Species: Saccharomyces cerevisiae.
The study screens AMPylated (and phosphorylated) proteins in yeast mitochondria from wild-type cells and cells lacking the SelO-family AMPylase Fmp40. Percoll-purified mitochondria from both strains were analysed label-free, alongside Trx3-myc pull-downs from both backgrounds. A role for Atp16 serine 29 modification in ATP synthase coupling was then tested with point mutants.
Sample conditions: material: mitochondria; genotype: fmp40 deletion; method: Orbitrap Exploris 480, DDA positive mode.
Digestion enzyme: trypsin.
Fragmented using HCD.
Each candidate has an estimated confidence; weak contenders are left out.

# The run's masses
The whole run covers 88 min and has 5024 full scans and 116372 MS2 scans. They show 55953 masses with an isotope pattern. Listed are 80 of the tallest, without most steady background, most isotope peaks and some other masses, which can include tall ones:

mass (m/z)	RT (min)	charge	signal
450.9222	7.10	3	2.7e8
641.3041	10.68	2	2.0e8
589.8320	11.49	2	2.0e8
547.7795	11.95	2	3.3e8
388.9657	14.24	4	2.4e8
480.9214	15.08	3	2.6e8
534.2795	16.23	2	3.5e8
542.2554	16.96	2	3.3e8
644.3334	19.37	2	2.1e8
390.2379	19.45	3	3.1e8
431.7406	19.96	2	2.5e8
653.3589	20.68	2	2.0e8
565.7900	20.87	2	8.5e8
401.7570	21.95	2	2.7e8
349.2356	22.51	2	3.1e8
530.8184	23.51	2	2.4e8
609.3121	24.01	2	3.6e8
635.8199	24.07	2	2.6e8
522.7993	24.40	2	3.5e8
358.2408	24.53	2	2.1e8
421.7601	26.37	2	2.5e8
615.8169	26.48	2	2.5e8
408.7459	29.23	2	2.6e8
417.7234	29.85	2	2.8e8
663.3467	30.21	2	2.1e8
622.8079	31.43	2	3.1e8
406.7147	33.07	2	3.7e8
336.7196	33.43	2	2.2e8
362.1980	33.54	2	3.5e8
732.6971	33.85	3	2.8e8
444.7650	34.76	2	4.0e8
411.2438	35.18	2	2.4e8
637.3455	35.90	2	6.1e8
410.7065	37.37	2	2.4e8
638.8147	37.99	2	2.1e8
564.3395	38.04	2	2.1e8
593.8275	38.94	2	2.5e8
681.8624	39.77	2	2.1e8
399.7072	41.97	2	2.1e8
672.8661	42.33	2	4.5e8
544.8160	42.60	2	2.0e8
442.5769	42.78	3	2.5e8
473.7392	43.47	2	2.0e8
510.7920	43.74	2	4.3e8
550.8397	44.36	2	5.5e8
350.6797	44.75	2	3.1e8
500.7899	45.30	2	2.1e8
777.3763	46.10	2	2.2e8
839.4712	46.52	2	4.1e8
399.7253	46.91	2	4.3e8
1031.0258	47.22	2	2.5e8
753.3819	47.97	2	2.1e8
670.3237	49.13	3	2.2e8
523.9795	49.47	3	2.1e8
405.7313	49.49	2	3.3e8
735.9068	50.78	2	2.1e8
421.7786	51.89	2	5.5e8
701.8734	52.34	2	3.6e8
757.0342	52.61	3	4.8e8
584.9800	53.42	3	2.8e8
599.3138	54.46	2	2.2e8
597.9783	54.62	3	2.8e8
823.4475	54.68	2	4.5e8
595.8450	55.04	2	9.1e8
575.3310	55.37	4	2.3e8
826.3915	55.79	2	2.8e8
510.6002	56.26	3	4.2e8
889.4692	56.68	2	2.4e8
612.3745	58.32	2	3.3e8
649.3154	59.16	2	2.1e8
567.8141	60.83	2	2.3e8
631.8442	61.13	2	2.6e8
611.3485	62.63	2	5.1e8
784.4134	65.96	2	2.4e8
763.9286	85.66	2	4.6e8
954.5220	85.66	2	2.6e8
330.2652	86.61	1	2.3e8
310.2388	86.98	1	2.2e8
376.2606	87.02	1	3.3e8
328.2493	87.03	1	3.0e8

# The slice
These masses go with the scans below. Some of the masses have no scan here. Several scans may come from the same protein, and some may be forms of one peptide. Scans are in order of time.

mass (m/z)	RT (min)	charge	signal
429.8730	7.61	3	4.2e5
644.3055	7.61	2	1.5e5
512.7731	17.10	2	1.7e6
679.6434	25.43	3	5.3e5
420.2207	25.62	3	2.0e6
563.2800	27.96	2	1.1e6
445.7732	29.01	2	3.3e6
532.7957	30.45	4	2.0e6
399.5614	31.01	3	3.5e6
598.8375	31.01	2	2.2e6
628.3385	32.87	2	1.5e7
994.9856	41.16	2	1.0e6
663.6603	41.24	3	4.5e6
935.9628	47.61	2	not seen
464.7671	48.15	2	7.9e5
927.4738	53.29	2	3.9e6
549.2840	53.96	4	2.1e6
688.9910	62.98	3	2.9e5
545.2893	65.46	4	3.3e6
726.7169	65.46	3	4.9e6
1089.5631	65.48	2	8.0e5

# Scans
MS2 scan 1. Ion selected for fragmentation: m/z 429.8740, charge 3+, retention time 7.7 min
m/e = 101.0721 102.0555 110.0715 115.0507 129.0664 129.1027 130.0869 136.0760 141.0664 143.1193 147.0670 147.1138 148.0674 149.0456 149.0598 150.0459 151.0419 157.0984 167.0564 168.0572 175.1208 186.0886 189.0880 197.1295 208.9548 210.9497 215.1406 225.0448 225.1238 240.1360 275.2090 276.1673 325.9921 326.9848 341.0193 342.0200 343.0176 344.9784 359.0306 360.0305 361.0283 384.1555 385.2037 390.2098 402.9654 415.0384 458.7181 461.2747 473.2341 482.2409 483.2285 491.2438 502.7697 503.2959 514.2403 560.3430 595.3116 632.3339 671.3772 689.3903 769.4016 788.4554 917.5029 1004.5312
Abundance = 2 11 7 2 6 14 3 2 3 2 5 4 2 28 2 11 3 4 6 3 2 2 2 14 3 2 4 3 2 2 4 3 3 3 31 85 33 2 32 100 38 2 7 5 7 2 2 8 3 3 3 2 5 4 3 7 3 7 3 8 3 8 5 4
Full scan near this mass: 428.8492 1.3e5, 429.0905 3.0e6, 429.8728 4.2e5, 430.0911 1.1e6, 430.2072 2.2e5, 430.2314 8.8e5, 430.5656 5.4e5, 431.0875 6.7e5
Fragment annotation:
mz,ion
102.0555,a1
110.0715,immonium H
175.1208,y1
215.1406,a2
225.1238,b2-H2O
276.1673,y2
384.1555,b6-H2O^2+
385.2037,y6^2+
390.2098,y3
458.7181,y7^2+
503.2959,y4
514.2403,y8-H2O^2+
632.3339,y5
769.4016,y6
ID: EIEM[Oxidation]HEINTR (confidence 90%)
Protein: Pentamidine resistance factor, mitochondrial (PNT1, P38969)

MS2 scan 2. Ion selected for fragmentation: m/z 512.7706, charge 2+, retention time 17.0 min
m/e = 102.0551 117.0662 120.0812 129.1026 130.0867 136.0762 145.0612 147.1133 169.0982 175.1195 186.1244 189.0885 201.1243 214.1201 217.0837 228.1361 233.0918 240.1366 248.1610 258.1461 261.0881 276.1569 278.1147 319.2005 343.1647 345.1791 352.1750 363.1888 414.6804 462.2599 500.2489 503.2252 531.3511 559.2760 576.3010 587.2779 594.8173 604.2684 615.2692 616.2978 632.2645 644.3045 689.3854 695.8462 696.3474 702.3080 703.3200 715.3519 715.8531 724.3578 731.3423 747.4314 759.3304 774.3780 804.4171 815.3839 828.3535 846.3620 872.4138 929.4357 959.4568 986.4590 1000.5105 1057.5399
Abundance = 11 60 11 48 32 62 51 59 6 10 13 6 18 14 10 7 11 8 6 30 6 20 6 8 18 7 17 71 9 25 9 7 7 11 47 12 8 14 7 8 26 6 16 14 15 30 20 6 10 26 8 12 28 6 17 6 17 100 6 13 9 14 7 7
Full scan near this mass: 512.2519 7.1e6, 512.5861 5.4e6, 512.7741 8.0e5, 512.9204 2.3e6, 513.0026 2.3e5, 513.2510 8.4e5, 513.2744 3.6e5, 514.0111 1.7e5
Fragment annotation:
mz,ion
102.0551,immonium E
129.1026,y1-H2O
130.0867,y1-NH3
136.0762,immonium Y
147.1133,y1
201.1243,y4-NH3^2+
248.1610,y2
261.0881,b2-NH3
278.1147,b2
319.2005,y3
531.3511,y5
747.4314,y7
ID: YNSELVATK (confidence 99%)
Protein: Pentamidine resistance factor, mitochondrial (PNT1, P38969)
Likely also present: SGSDREVDINVSEK, charge 3, m/z 512.25; its peaks: b2 145.0612, y2 276.1569, y3 363.1888, y4 462.2599, b5 503.2252, y5 576.3010, b6 632.2645, y6 689.3854, y7 804.4171, b8 846.3620

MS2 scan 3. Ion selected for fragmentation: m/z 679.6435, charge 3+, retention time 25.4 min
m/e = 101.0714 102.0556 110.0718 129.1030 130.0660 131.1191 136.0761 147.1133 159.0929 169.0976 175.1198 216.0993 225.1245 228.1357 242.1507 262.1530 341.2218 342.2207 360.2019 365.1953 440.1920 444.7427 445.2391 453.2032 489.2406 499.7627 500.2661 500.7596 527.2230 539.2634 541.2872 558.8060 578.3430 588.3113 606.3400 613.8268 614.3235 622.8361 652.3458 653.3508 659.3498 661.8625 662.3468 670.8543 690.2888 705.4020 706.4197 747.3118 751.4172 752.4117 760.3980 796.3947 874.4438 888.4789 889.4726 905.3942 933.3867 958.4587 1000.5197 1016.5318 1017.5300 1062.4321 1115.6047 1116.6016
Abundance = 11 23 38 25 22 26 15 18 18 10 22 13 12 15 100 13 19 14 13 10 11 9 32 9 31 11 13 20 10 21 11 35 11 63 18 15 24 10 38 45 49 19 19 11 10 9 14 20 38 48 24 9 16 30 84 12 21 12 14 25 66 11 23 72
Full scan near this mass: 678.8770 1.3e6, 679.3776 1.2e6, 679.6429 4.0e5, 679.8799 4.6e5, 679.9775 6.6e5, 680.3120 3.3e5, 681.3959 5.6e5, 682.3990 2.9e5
Fragment annotation:
mz,ion
102.0556,immonium E
110.0718,immonium H
136.0761,immonium Y
159.0929,immonium W
175.1198,y1
360.2019,y3
440.1920,b4
489.2406,y4
527.2230,b5
588.3113,y5
659.3498,y6
690.2888,b6
747.3118,b7
760.3980,y7
874.4438,y8
905.3942,a8
933.3867,b8
958.4587,y9-NH3
1062.4321,b9
ID: SNTHSYGWETNTAVENAR (confidence 99%)
Protein: Cysteine desulfurase, mitochondrial (NFS1, P25374)

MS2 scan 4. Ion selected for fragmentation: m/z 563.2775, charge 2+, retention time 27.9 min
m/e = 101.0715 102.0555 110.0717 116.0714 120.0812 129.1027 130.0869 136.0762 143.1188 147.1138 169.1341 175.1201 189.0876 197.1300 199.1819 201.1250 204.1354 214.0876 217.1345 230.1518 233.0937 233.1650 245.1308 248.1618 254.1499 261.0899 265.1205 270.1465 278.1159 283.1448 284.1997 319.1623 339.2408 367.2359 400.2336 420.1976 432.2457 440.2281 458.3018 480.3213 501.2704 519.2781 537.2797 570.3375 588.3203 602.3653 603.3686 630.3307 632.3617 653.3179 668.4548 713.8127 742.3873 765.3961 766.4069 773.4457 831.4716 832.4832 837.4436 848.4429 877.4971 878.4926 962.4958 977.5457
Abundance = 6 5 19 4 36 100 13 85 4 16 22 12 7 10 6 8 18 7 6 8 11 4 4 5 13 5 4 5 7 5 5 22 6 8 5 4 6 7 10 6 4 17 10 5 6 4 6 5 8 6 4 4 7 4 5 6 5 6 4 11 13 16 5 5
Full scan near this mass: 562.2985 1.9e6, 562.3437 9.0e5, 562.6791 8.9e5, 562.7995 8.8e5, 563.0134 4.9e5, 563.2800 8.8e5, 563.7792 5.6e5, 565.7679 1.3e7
Fragment annotation:
mz,ion
129.1027,y1-H2O
130.0869,y1-NH3
136.0762,immonium Y
147.1138,y1
204.1354,y2
261.0899,b2-NH3
278.1159,b2
319.1623,y3
432.2457,y4
501.2704,y5-H2O
519.2781,y5
632.3617,y6
848.4429,y8
962.4958,y9
ID: YNDTISLN[Deamidated]GK (confidence 99%)
Protein: Pentamidine resistance factor, mitochondrial (PNT1, P38969)

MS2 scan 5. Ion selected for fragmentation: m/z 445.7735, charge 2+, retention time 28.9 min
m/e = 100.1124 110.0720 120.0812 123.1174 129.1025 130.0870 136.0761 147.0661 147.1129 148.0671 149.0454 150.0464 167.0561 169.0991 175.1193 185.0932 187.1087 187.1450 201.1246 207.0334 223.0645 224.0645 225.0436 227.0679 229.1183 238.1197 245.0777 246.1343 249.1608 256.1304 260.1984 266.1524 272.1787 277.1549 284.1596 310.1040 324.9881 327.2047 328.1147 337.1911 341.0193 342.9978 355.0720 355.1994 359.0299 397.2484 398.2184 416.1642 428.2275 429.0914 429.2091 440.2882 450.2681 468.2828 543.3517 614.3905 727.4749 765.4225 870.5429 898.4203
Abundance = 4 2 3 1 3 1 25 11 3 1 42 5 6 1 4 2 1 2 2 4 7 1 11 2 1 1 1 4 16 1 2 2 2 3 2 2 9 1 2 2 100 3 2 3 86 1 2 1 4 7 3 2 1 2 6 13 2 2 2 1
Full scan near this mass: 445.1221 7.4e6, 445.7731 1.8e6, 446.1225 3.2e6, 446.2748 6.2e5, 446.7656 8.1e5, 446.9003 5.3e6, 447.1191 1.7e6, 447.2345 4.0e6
Fragment annotation:
mz,ion
129.1025,y1-H2O
130.0870,y1-NH3
136.0761,immonium Y
147.1129,y1
249.1608,a2
260.1984,y2
272.1787,y5^2+
277.1549,b2
543.3517,y5
614.3905,y6
727.4749,y7
ID: YIAPSVIK (confidence 99%)
Protein: Pentamidine resistance factor, mitochondrial (PNT1, P38969)

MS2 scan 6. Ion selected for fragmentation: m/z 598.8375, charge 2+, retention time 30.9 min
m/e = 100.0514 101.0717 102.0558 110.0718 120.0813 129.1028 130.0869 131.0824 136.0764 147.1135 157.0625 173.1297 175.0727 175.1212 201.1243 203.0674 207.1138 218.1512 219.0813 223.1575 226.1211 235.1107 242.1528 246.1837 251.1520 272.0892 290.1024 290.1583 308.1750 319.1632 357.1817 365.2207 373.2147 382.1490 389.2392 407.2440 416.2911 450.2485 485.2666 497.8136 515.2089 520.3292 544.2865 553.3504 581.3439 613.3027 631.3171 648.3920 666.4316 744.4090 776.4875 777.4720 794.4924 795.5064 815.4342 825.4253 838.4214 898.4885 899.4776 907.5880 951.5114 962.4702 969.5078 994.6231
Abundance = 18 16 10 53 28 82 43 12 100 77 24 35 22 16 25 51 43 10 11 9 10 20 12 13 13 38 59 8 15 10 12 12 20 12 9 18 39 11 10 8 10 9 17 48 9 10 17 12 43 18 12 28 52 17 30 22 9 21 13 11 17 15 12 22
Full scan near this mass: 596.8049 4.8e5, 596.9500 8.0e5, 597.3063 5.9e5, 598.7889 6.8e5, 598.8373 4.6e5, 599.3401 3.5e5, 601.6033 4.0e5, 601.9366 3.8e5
Fragment annotation:
mz,ion
101.0717,immonium Q
110.0718,immonium H
129.1028,y1-H2O
130.0869,y1-NH3
147.1135,y1
173.1297,internal SI-CO
175.0727,a2
201.1243,internal SI
203.0674,b2
223.1575,internal LH-CO
242.1528,internal IQ
246.1837,y2
251.1520,internal LH
272.0892,b3-H2O
290.1024,b3
308.1750,internal LHG
389.2392,y7-NH3^2+
407.2440,internal HGLV
416.2911,y4
497.8136,y9^2+
553.3504,y5
666.4316,y6
777.4720,y7-NH3
794.4924,y7
838.4214,b8
907.5880,y8
951.5114,b9
994.6231,y9
ID: SDSIQLHGLVK (confidence 99%)
Protein: Pentamidine resistance factor, mitochondrial (PNT1, P38969)

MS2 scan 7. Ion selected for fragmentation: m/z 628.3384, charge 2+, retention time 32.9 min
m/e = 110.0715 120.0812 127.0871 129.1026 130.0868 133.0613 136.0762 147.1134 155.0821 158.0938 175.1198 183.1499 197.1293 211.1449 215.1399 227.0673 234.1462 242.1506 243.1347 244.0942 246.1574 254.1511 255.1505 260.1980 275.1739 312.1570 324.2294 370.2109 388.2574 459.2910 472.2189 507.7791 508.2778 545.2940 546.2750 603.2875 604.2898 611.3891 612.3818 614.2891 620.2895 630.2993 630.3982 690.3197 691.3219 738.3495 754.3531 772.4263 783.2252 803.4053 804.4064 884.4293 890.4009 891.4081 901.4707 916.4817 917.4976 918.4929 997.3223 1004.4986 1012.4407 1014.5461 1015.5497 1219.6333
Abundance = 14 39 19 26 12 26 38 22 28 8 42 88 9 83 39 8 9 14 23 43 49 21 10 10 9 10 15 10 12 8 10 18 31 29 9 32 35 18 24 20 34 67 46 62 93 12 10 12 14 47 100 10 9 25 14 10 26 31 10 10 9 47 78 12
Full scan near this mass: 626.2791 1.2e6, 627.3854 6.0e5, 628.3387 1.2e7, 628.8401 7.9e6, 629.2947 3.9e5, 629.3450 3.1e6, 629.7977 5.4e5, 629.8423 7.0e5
Fragment annotation:
mz,ion
158.0938,y1-NH3
175.1198,y1
215.1399,a2
243.1347,b2
472.2189,y4-NH3
603.2875,y6
690.3197,y7
803.4053,y8
916.4817,y9
ID: LEPLLSGGGQER (confidence 99%)
Protein: Cysteine desulfurase, mitochondrial (NFS1, P25374)
Likely also present: DQLELNPDVSK, charge 2, m/z 629.32; its peaks: y1 147.1134, y2 234.1462, b2 244.0942, y5 545.2940, y7 772.4263, y8 901.4707, y9 1014.5461

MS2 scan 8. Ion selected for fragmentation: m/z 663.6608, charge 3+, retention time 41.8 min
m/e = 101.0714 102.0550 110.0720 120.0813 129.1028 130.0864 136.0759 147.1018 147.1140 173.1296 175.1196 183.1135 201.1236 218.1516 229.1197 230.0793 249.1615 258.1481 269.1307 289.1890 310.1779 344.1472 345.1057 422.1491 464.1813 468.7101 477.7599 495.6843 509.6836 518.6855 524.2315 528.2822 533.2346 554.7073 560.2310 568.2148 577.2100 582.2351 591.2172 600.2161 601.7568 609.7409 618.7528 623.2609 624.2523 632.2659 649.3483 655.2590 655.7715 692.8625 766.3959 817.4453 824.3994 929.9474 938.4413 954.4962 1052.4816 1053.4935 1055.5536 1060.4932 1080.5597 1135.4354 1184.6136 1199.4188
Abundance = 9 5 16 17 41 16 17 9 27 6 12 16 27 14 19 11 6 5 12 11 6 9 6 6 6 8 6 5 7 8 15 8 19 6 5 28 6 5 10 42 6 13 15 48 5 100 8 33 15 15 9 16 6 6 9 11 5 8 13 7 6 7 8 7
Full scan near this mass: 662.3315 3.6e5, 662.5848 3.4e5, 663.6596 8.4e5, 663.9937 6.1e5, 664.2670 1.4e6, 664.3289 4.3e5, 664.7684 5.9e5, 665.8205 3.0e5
Fragment annotation:
mz,ion
101.0714,immonium Q
102.0550,immonium E
110.0720,immonium H
120.0813,immonium F
129.1028,y1-H2O
130.0864,y1-NH3
147.1140,y1
201.1236,a2
218.1516,y2
229.1197,b2
289.1890,y3
344.1472,b3
345.1057,internal DDN
464.1813,internal DNFS
477.7599,y9^2+
528.2822,y10^2+
649.3483,y12^2+
692.8625,y13^2+
766.3959,y14^2+
817.4453,y8
938.4413,y17^2+
1055.5536,y10
ID: LDDNFSLETHTDIQAAAK (confidence 99%)
Protein: Cysteine desulfurase, mitochondrial (NFS1, P25374)

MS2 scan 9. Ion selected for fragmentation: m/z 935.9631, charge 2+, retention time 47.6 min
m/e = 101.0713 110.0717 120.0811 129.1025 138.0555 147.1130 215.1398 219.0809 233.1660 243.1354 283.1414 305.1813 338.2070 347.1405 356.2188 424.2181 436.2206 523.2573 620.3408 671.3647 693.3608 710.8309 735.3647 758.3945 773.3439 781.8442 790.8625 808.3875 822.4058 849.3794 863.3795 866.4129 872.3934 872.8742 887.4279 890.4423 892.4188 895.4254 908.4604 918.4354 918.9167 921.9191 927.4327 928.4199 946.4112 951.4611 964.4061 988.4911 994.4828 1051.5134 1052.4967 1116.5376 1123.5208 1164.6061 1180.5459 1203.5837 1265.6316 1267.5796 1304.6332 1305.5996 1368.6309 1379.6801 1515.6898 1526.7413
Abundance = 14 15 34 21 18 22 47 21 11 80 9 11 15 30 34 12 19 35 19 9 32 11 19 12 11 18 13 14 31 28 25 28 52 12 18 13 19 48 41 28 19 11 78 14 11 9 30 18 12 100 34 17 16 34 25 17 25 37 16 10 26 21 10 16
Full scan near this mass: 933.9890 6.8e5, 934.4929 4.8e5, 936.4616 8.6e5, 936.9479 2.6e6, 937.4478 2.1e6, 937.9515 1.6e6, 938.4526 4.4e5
Fragment annotation:
mz,ion
120.0811,immonium F
129.1025,y1-H2O
147.1130,y1
215.1398,a2
243.1354,b2
338.2070,b3-H2O
356.2188,b3
620.3408,y5
735.3647,y6
822.4058,y7
927.4327,prec-NH3^2+
951.4611,y8
988.4911,y9-CH4SO
1052.4967,y9
1123.5208,y10
1180.5459,y11
1203.5837,y12-CH4SO
1267.5796,y12
1304.6332,y13-CH4SO
1368.6309,y13
1515.6898,y14
ID: EIIFTSGATESN[Deamidated]NM[Oxidation]VLK (confidence 95%); else EIIFTSGATESNN[Deamidated]M[Oxidation]VLK (confidence 5%)
Positional isomers that this scan does not fully resolve.
Protein: Cysteine desulfurase, mitochondrial (NFS1, P25374)

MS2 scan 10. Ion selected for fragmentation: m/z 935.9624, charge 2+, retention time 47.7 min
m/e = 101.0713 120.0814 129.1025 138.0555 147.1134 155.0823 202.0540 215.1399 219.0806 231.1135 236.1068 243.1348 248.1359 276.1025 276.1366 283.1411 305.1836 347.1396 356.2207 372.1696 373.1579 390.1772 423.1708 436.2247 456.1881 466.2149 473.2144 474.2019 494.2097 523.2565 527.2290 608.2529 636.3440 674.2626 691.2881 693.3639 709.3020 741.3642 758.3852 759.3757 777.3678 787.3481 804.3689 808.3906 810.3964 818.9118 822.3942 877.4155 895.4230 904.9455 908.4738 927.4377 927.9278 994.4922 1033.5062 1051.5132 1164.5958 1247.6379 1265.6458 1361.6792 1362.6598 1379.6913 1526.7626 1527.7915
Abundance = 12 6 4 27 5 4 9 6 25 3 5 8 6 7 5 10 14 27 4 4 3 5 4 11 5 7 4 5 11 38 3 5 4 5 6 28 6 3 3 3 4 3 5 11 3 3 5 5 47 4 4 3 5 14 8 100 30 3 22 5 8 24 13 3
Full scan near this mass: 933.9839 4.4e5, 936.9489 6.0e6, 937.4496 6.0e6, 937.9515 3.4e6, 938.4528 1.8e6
Fragment annotation: none made
ID: no reliable match

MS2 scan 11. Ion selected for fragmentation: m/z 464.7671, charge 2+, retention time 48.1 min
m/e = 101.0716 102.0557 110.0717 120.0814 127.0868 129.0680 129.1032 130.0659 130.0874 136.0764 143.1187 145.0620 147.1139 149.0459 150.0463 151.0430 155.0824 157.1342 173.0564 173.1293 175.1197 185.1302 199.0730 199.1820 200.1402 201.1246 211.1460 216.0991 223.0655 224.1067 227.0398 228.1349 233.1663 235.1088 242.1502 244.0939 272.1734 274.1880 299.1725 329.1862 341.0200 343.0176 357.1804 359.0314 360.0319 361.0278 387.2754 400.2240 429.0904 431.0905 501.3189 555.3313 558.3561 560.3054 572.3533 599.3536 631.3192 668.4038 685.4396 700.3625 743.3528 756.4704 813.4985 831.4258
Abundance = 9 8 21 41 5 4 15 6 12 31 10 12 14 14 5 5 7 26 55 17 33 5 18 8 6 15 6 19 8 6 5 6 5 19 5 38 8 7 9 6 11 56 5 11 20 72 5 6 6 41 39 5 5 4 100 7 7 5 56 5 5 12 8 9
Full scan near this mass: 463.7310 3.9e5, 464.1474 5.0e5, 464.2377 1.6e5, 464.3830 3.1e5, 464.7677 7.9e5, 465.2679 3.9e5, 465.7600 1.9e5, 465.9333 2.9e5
Fragment annotation:
mz,ion
145.0620,a2
173.0564,b2
175.1197,y1
216.0991,a3
242.1502,internal GAL
244.0939,b3
274.1880,y2
299.1725,internal LAN
329.1862,a4
357.1804,b4
387.2754,y3
501.3189,y4
555.3313,y5-NH3
572.3533,y5
685.4396,y6
756.4704,y7
813.4985,y8
ID: N[Deamidated]GALANLVR (confidence 99%)
Protein: Pentamidine resistance factor, mitochondrial (PNT1, P38969)

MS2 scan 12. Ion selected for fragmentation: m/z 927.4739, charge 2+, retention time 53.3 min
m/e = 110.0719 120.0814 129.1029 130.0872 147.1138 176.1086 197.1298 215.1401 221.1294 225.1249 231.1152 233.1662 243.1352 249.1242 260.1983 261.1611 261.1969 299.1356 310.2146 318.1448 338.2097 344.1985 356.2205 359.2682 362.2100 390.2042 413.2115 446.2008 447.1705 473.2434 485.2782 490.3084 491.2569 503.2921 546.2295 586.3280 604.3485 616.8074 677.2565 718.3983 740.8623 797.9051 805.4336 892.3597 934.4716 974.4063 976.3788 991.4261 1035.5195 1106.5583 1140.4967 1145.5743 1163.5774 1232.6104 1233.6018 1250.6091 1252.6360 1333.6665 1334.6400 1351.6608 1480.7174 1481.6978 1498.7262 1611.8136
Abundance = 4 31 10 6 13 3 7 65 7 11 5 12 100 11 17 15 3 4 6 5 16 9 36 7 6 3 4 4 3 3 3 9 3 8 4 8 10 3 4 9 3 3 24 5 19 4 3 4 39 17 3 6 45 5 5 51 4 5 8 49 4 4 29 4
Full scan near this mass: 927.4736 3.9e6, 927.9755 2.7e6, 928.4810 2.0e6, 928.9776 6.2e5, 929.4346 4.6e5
Against scan 9, this peptide measures about 16.98 Da lighter. Shared peaks include that scan's b2, b3 and y1. Moved by the same mass: that scan's y6 to 718.3983, y7 to 805.4336, y8 to 934.4716, y9 to 1035.5195, y10 to 1106.5583.
Fragment annotation:
mz,ion
120.0814,immonium F
129.1029,y1-H2O
130.0872,y1-NH3
147.1138,y1
215.1401,a2
221.1294,internal FT-CO
225.1249,b2-H2O
231.1152,internal MV
233.1662,internal IF-CO
243.1352,b2
249.1242,internal FT
260.1983,y2
261.1611,internal IF
338.2097,b3-H2O
344.1985,internal IFT-H2O
356.2205,b3
359.2682,y3
362.2100,internal IFT
447.1705,internal SNNM
485.2782,b4-H2O
490.3084,y4
503.2921,b4
586.3280,b5-H2O
604.3485,y5
616.8074,y12-H2O^2+
718.3983,y6
740.8623,y14-H2O^2+
797.9051,y15-NH3^2+
805.4336,y7
934.4716,y8
1035.5195,y9
1106.5583,y10
1145.5743,y11-H2O
1163.5774,y11
1232.6104,y12-H2O
1334.6400,y13-NH3
1351.6608,y13
1480.7174,y14-H2O
1481.6978,y14-NH3
1498.7262,y14
1611.8136,y15
ID: EIIFTSGATESNNMVLK (confidence 99%)
Protein: Cysteine desulfurase, mitochondrial (NFS1, P25374)

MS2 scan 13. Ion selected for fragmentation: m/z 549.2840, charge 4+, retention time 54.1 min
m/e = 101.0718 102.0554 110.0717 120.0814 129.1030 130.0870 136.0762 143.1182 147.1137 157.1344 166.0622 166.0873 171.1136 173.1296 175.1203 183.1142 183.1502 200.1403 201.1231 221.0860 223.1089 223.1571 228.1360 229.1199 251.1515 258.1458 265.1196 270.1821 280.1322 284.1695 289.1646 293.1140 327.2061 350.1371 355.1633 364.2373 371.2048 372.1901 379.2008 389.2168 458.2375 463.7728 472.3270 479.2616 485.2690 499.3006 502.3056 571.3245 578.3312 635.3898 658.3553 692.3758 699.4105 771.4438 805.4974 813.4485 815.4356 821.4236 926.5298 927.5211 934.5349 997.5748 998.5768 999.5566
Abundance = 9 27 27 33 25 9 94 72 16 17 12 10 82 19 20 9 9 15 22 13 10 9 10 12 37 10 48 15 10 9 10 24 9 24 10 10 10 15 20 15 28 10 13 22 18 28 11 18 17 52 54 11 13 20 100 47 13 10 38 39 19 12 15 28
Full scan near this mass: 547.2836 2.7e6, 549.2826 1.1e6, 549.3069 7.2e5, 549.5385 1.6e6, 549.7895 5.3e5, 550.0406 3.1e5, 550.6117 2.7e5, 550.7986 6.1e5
Fragment annotation:
mz,ion
102.0554,immonium E
110.0717,immonium H
129.1030,y1-H2O
130.0870,y1-NH3
147.1137,y1
223.1571,a2
251.1515,b2
284.1695,y2
364.2373,b3
371.2048,y3
458.2375,y4
479.2616,b4
571.3245,y5
578.3312,b5
658.3553,y6
692.3758,b6
771.4438,y7
821.4236,b7
999.5566,y9
ID: IHIDVNEM[Oxidation]NIDLLSISSHK (confidence 90%)
Protein: Cysteine desulfurase, mitochondrial (NFS1, P25374)
Likely also present: YEGIYLIAR, charge 2, m/z 549.31; its peaks: y1 175.1203, b2 293.1140, b3 350.1371, y4 472.3270, y5 635.3898, y7 805.4974, y8 934.5349

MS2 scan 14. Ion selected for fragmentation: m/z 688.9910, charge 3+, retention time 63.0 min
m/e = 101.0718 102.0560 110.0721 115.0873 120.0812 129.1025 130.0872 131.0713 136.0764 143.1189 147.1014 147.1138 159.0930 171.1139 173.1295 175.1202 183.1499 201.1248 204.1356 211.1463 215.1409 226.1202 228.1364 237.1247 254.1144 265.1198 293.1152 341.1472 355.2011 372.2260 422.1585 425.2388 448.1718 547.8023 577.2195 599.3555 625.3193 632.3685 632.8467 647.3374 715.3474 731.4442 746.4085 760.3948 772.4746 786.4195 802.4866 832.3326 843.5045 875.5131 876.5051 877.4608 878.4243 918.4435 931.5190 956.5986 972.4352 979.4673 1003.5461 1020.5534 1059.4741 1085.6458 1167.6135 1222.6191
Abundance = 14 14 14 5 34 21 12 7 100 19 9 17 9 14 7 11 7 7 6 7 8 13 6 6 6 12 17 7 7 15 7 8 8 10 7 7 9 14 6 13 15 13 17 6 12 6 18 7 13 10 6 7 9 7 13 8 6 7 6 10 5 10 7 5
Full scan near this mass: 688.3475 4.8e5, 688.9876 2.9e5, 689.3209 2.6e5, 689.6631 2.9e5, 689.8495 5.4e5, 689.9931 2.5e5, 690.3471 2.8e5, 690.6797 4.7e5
Fragment annotation:
mz,ion
102.0560,immonium E
110.0721,immonium H
129.1025,y1-H2O
130.0872,y1-NH3
136.0764,immonium Y
147.1138,y1
201.1248,y4-NH3^2+
204.1356,y2
647.3374,y6
746.4085,y7
832.3326,b7
877.4608,y8
1059.4741,b9
ID: LYHMGDDLNEMVNDTLGK (confidence 90%)
Protein: Pentamidine resistance factor, mitochondrial (PNT1, P38969)

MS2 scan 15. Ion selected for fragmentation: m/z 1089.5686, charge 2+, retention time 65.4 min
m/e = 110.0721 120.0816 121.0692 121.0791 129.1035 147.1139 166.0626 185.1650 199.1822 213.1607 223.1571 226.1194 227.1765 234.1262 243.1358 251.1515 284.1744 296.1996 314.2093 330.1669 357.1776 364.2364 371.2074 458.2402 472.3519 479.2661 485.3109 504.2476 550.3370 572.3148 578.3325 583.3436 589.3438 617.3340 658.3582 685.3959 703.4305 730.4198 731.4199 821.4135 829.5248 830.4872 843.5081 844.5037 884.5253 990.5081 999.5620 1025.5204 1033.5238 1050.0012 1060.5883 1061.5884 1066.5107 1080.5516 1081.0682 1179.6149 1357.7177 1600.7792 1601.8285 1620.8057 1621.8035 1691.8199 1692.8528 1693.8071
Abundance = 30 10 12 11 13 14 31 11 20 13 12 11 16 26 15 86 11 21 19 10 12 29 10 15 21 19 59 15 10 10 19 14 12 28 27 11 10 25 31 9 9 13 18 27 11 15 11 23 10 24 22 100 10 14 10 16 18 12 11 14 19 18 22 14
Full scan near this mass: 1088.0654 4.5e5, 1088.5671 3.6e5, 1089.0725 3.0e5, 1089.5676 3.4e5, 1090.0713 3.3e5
Against scan 13, this peptide measures about 15.98 Da lighter. Shared peaks include scan 13's b5, b7, y1, y2, y3, y4, y6 and y9.
Fragment annotation:
mz,ion
110.0721,immonium H
129.1035,y1-H2O
147.1139,y1
223.1571,a2
251.1515,b2
284.1744,y2
296.1996,internal LLS-H2O
314.2093,internal LLS
364.2364,b3
371.2074,y3
458.2402,y4
479.2661,b4
550.3370,a5
578.3325,b5
658.3582,y6
821.4135,b7
884.5253,y8
999.5620,y9
1066.5107,b9
1080.5516,prec-H2O^2+
1081.0682,prec-NH3^2+
1357.7177,y12
ID: IHIDVNEMNIDLLSISSHK (confidence 99%)
Protein: Cysteine desulfurase, mitochondrial (NFS1, P25374)

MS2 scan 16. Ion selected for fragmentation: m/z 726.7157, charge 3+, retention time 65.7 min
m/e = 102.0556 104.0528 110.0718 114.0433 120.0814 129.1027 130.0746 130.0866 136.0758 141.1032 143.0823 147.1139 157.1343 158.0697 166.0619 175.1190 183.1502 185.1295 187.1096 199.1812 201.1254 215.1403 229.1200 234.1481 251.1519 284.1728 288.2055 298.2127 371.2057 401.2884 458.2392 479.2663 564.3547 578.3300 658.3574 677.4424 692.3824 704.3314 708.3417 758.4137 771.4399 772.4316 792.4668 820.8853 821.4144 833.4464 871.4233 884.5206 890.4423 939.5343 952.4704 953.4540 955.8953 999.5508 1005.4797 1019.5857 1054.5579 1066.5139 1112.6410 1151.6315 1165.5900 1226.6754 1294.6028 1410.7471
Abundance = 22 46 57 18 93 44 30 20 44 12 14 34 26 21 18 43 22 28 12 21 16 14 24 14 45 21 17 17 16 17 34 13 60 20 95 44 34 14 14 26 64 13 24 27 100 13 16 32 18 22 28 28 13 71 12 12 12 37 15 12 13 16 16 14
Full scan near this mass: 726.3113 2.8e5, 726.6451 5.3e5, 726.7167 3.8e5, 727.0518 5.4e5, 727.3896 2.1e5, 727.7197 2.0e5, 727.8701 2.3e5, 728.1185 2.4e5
The same neutral mass as scan 15, in a different charge state and at about the same time. The peaks in common include that scan's b9, y1, y2, y3, y4, y6, y8 and y9.
Fragment annotation:
mz,ion
102.0556,immonium E
104.0528,immonium M
110.0718,immonium H
129.1027,y1-H2O
130.0866,y1-NH3
147.1139,y1
201.1254,internal LS
229.1200,internal ID
251.1519,b2
284.1728,y2
371.2057,y3
458.2392,y4
479.2663,b4
578.3300,b5
658.3574,y6
692.3824,b6
771.4399,y7
821.4144,b7
884.5206,y8
952.4704,b8
999.5508,y9
1066.5139,b9
1112.6410,y10
1226.6754,y11
1294.6028,b11
ID: IHIDVNEMNIDLLSISSHK (confidence 99%)
Protein: Cysteine desulfurase, mitochondrial (NFS1, P25374)

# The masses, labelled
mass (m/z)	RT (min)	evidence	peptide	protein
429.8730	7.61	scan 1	EIEM[Oxidation]HEINTR	PNT1
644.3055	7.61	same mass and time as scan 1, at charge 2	EIEM[Oxidation]HEINTR	PNT1
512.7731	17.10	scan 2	YNSELVATK	PNT1
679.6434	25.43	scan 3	SNTHSYGWETNTAVENAR	NFS1
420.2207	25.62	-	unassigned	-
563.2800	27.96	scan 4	YNDTISLN[Deamidated]GK	PNT1
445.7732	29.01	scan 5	YIAPSVIK	PNT1
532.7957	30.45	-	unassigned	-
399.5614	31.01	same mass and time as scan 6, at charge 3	SDSIQLHGLVK	PNT1
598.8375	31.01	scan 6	SDSIQLHGLVK	PNT1
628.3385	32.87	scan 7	LEPLLSGGGQER	NFS1
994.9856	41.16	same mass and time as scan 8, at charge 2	LDDNFSLETHTDIQAAAK	NFS1
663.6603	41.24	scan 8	LDDNFSLETHTDIQAAAK	NFS1
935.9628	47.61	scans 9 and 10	EIIFTSGATESN[Deamidated]NM[Oxidation]VLK (site uncertain)	NFS1
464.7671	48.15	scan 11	N[Deamidated]GALANLVR	PNT1
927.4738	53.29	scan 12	EIIFTSGATESNNMVLK	NFS1
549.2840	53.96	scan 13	IHIDVNEM[Oxidation]NIDLLSISSHK	NFS1
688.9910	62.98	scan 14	LYHMGDDLNEMVNDTLGK	PNT1
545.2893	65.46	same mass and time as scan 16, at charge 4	IHIDVNEMNIDLLSISSHK	NFS1
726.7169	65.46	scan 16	IHIDVNEMNIDLLSISSHK	NFS1
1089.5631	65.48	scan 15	IHIDVNEMNIDLLSISSHK	NFS1

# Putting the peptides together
- Scans 1, 2, 4, 5, 6, 11 and 14: 7 peptides of Pentamidine resistance factor, mitochondrial (PNT1, P38969). These scans cover residues 11-29, 142-160, 354-371, 386-395 and 412-420 of its 423 residues.
- Scans 3, 7, 8, 9, 12, 13, 15 and 16: 5 peptides of Cysteine desulfurase, mitochondrial (NFS1, P25374). These scans cover residues 43-60, 131-148, 161-177, 281-299 and 319-330 of its 497 residues.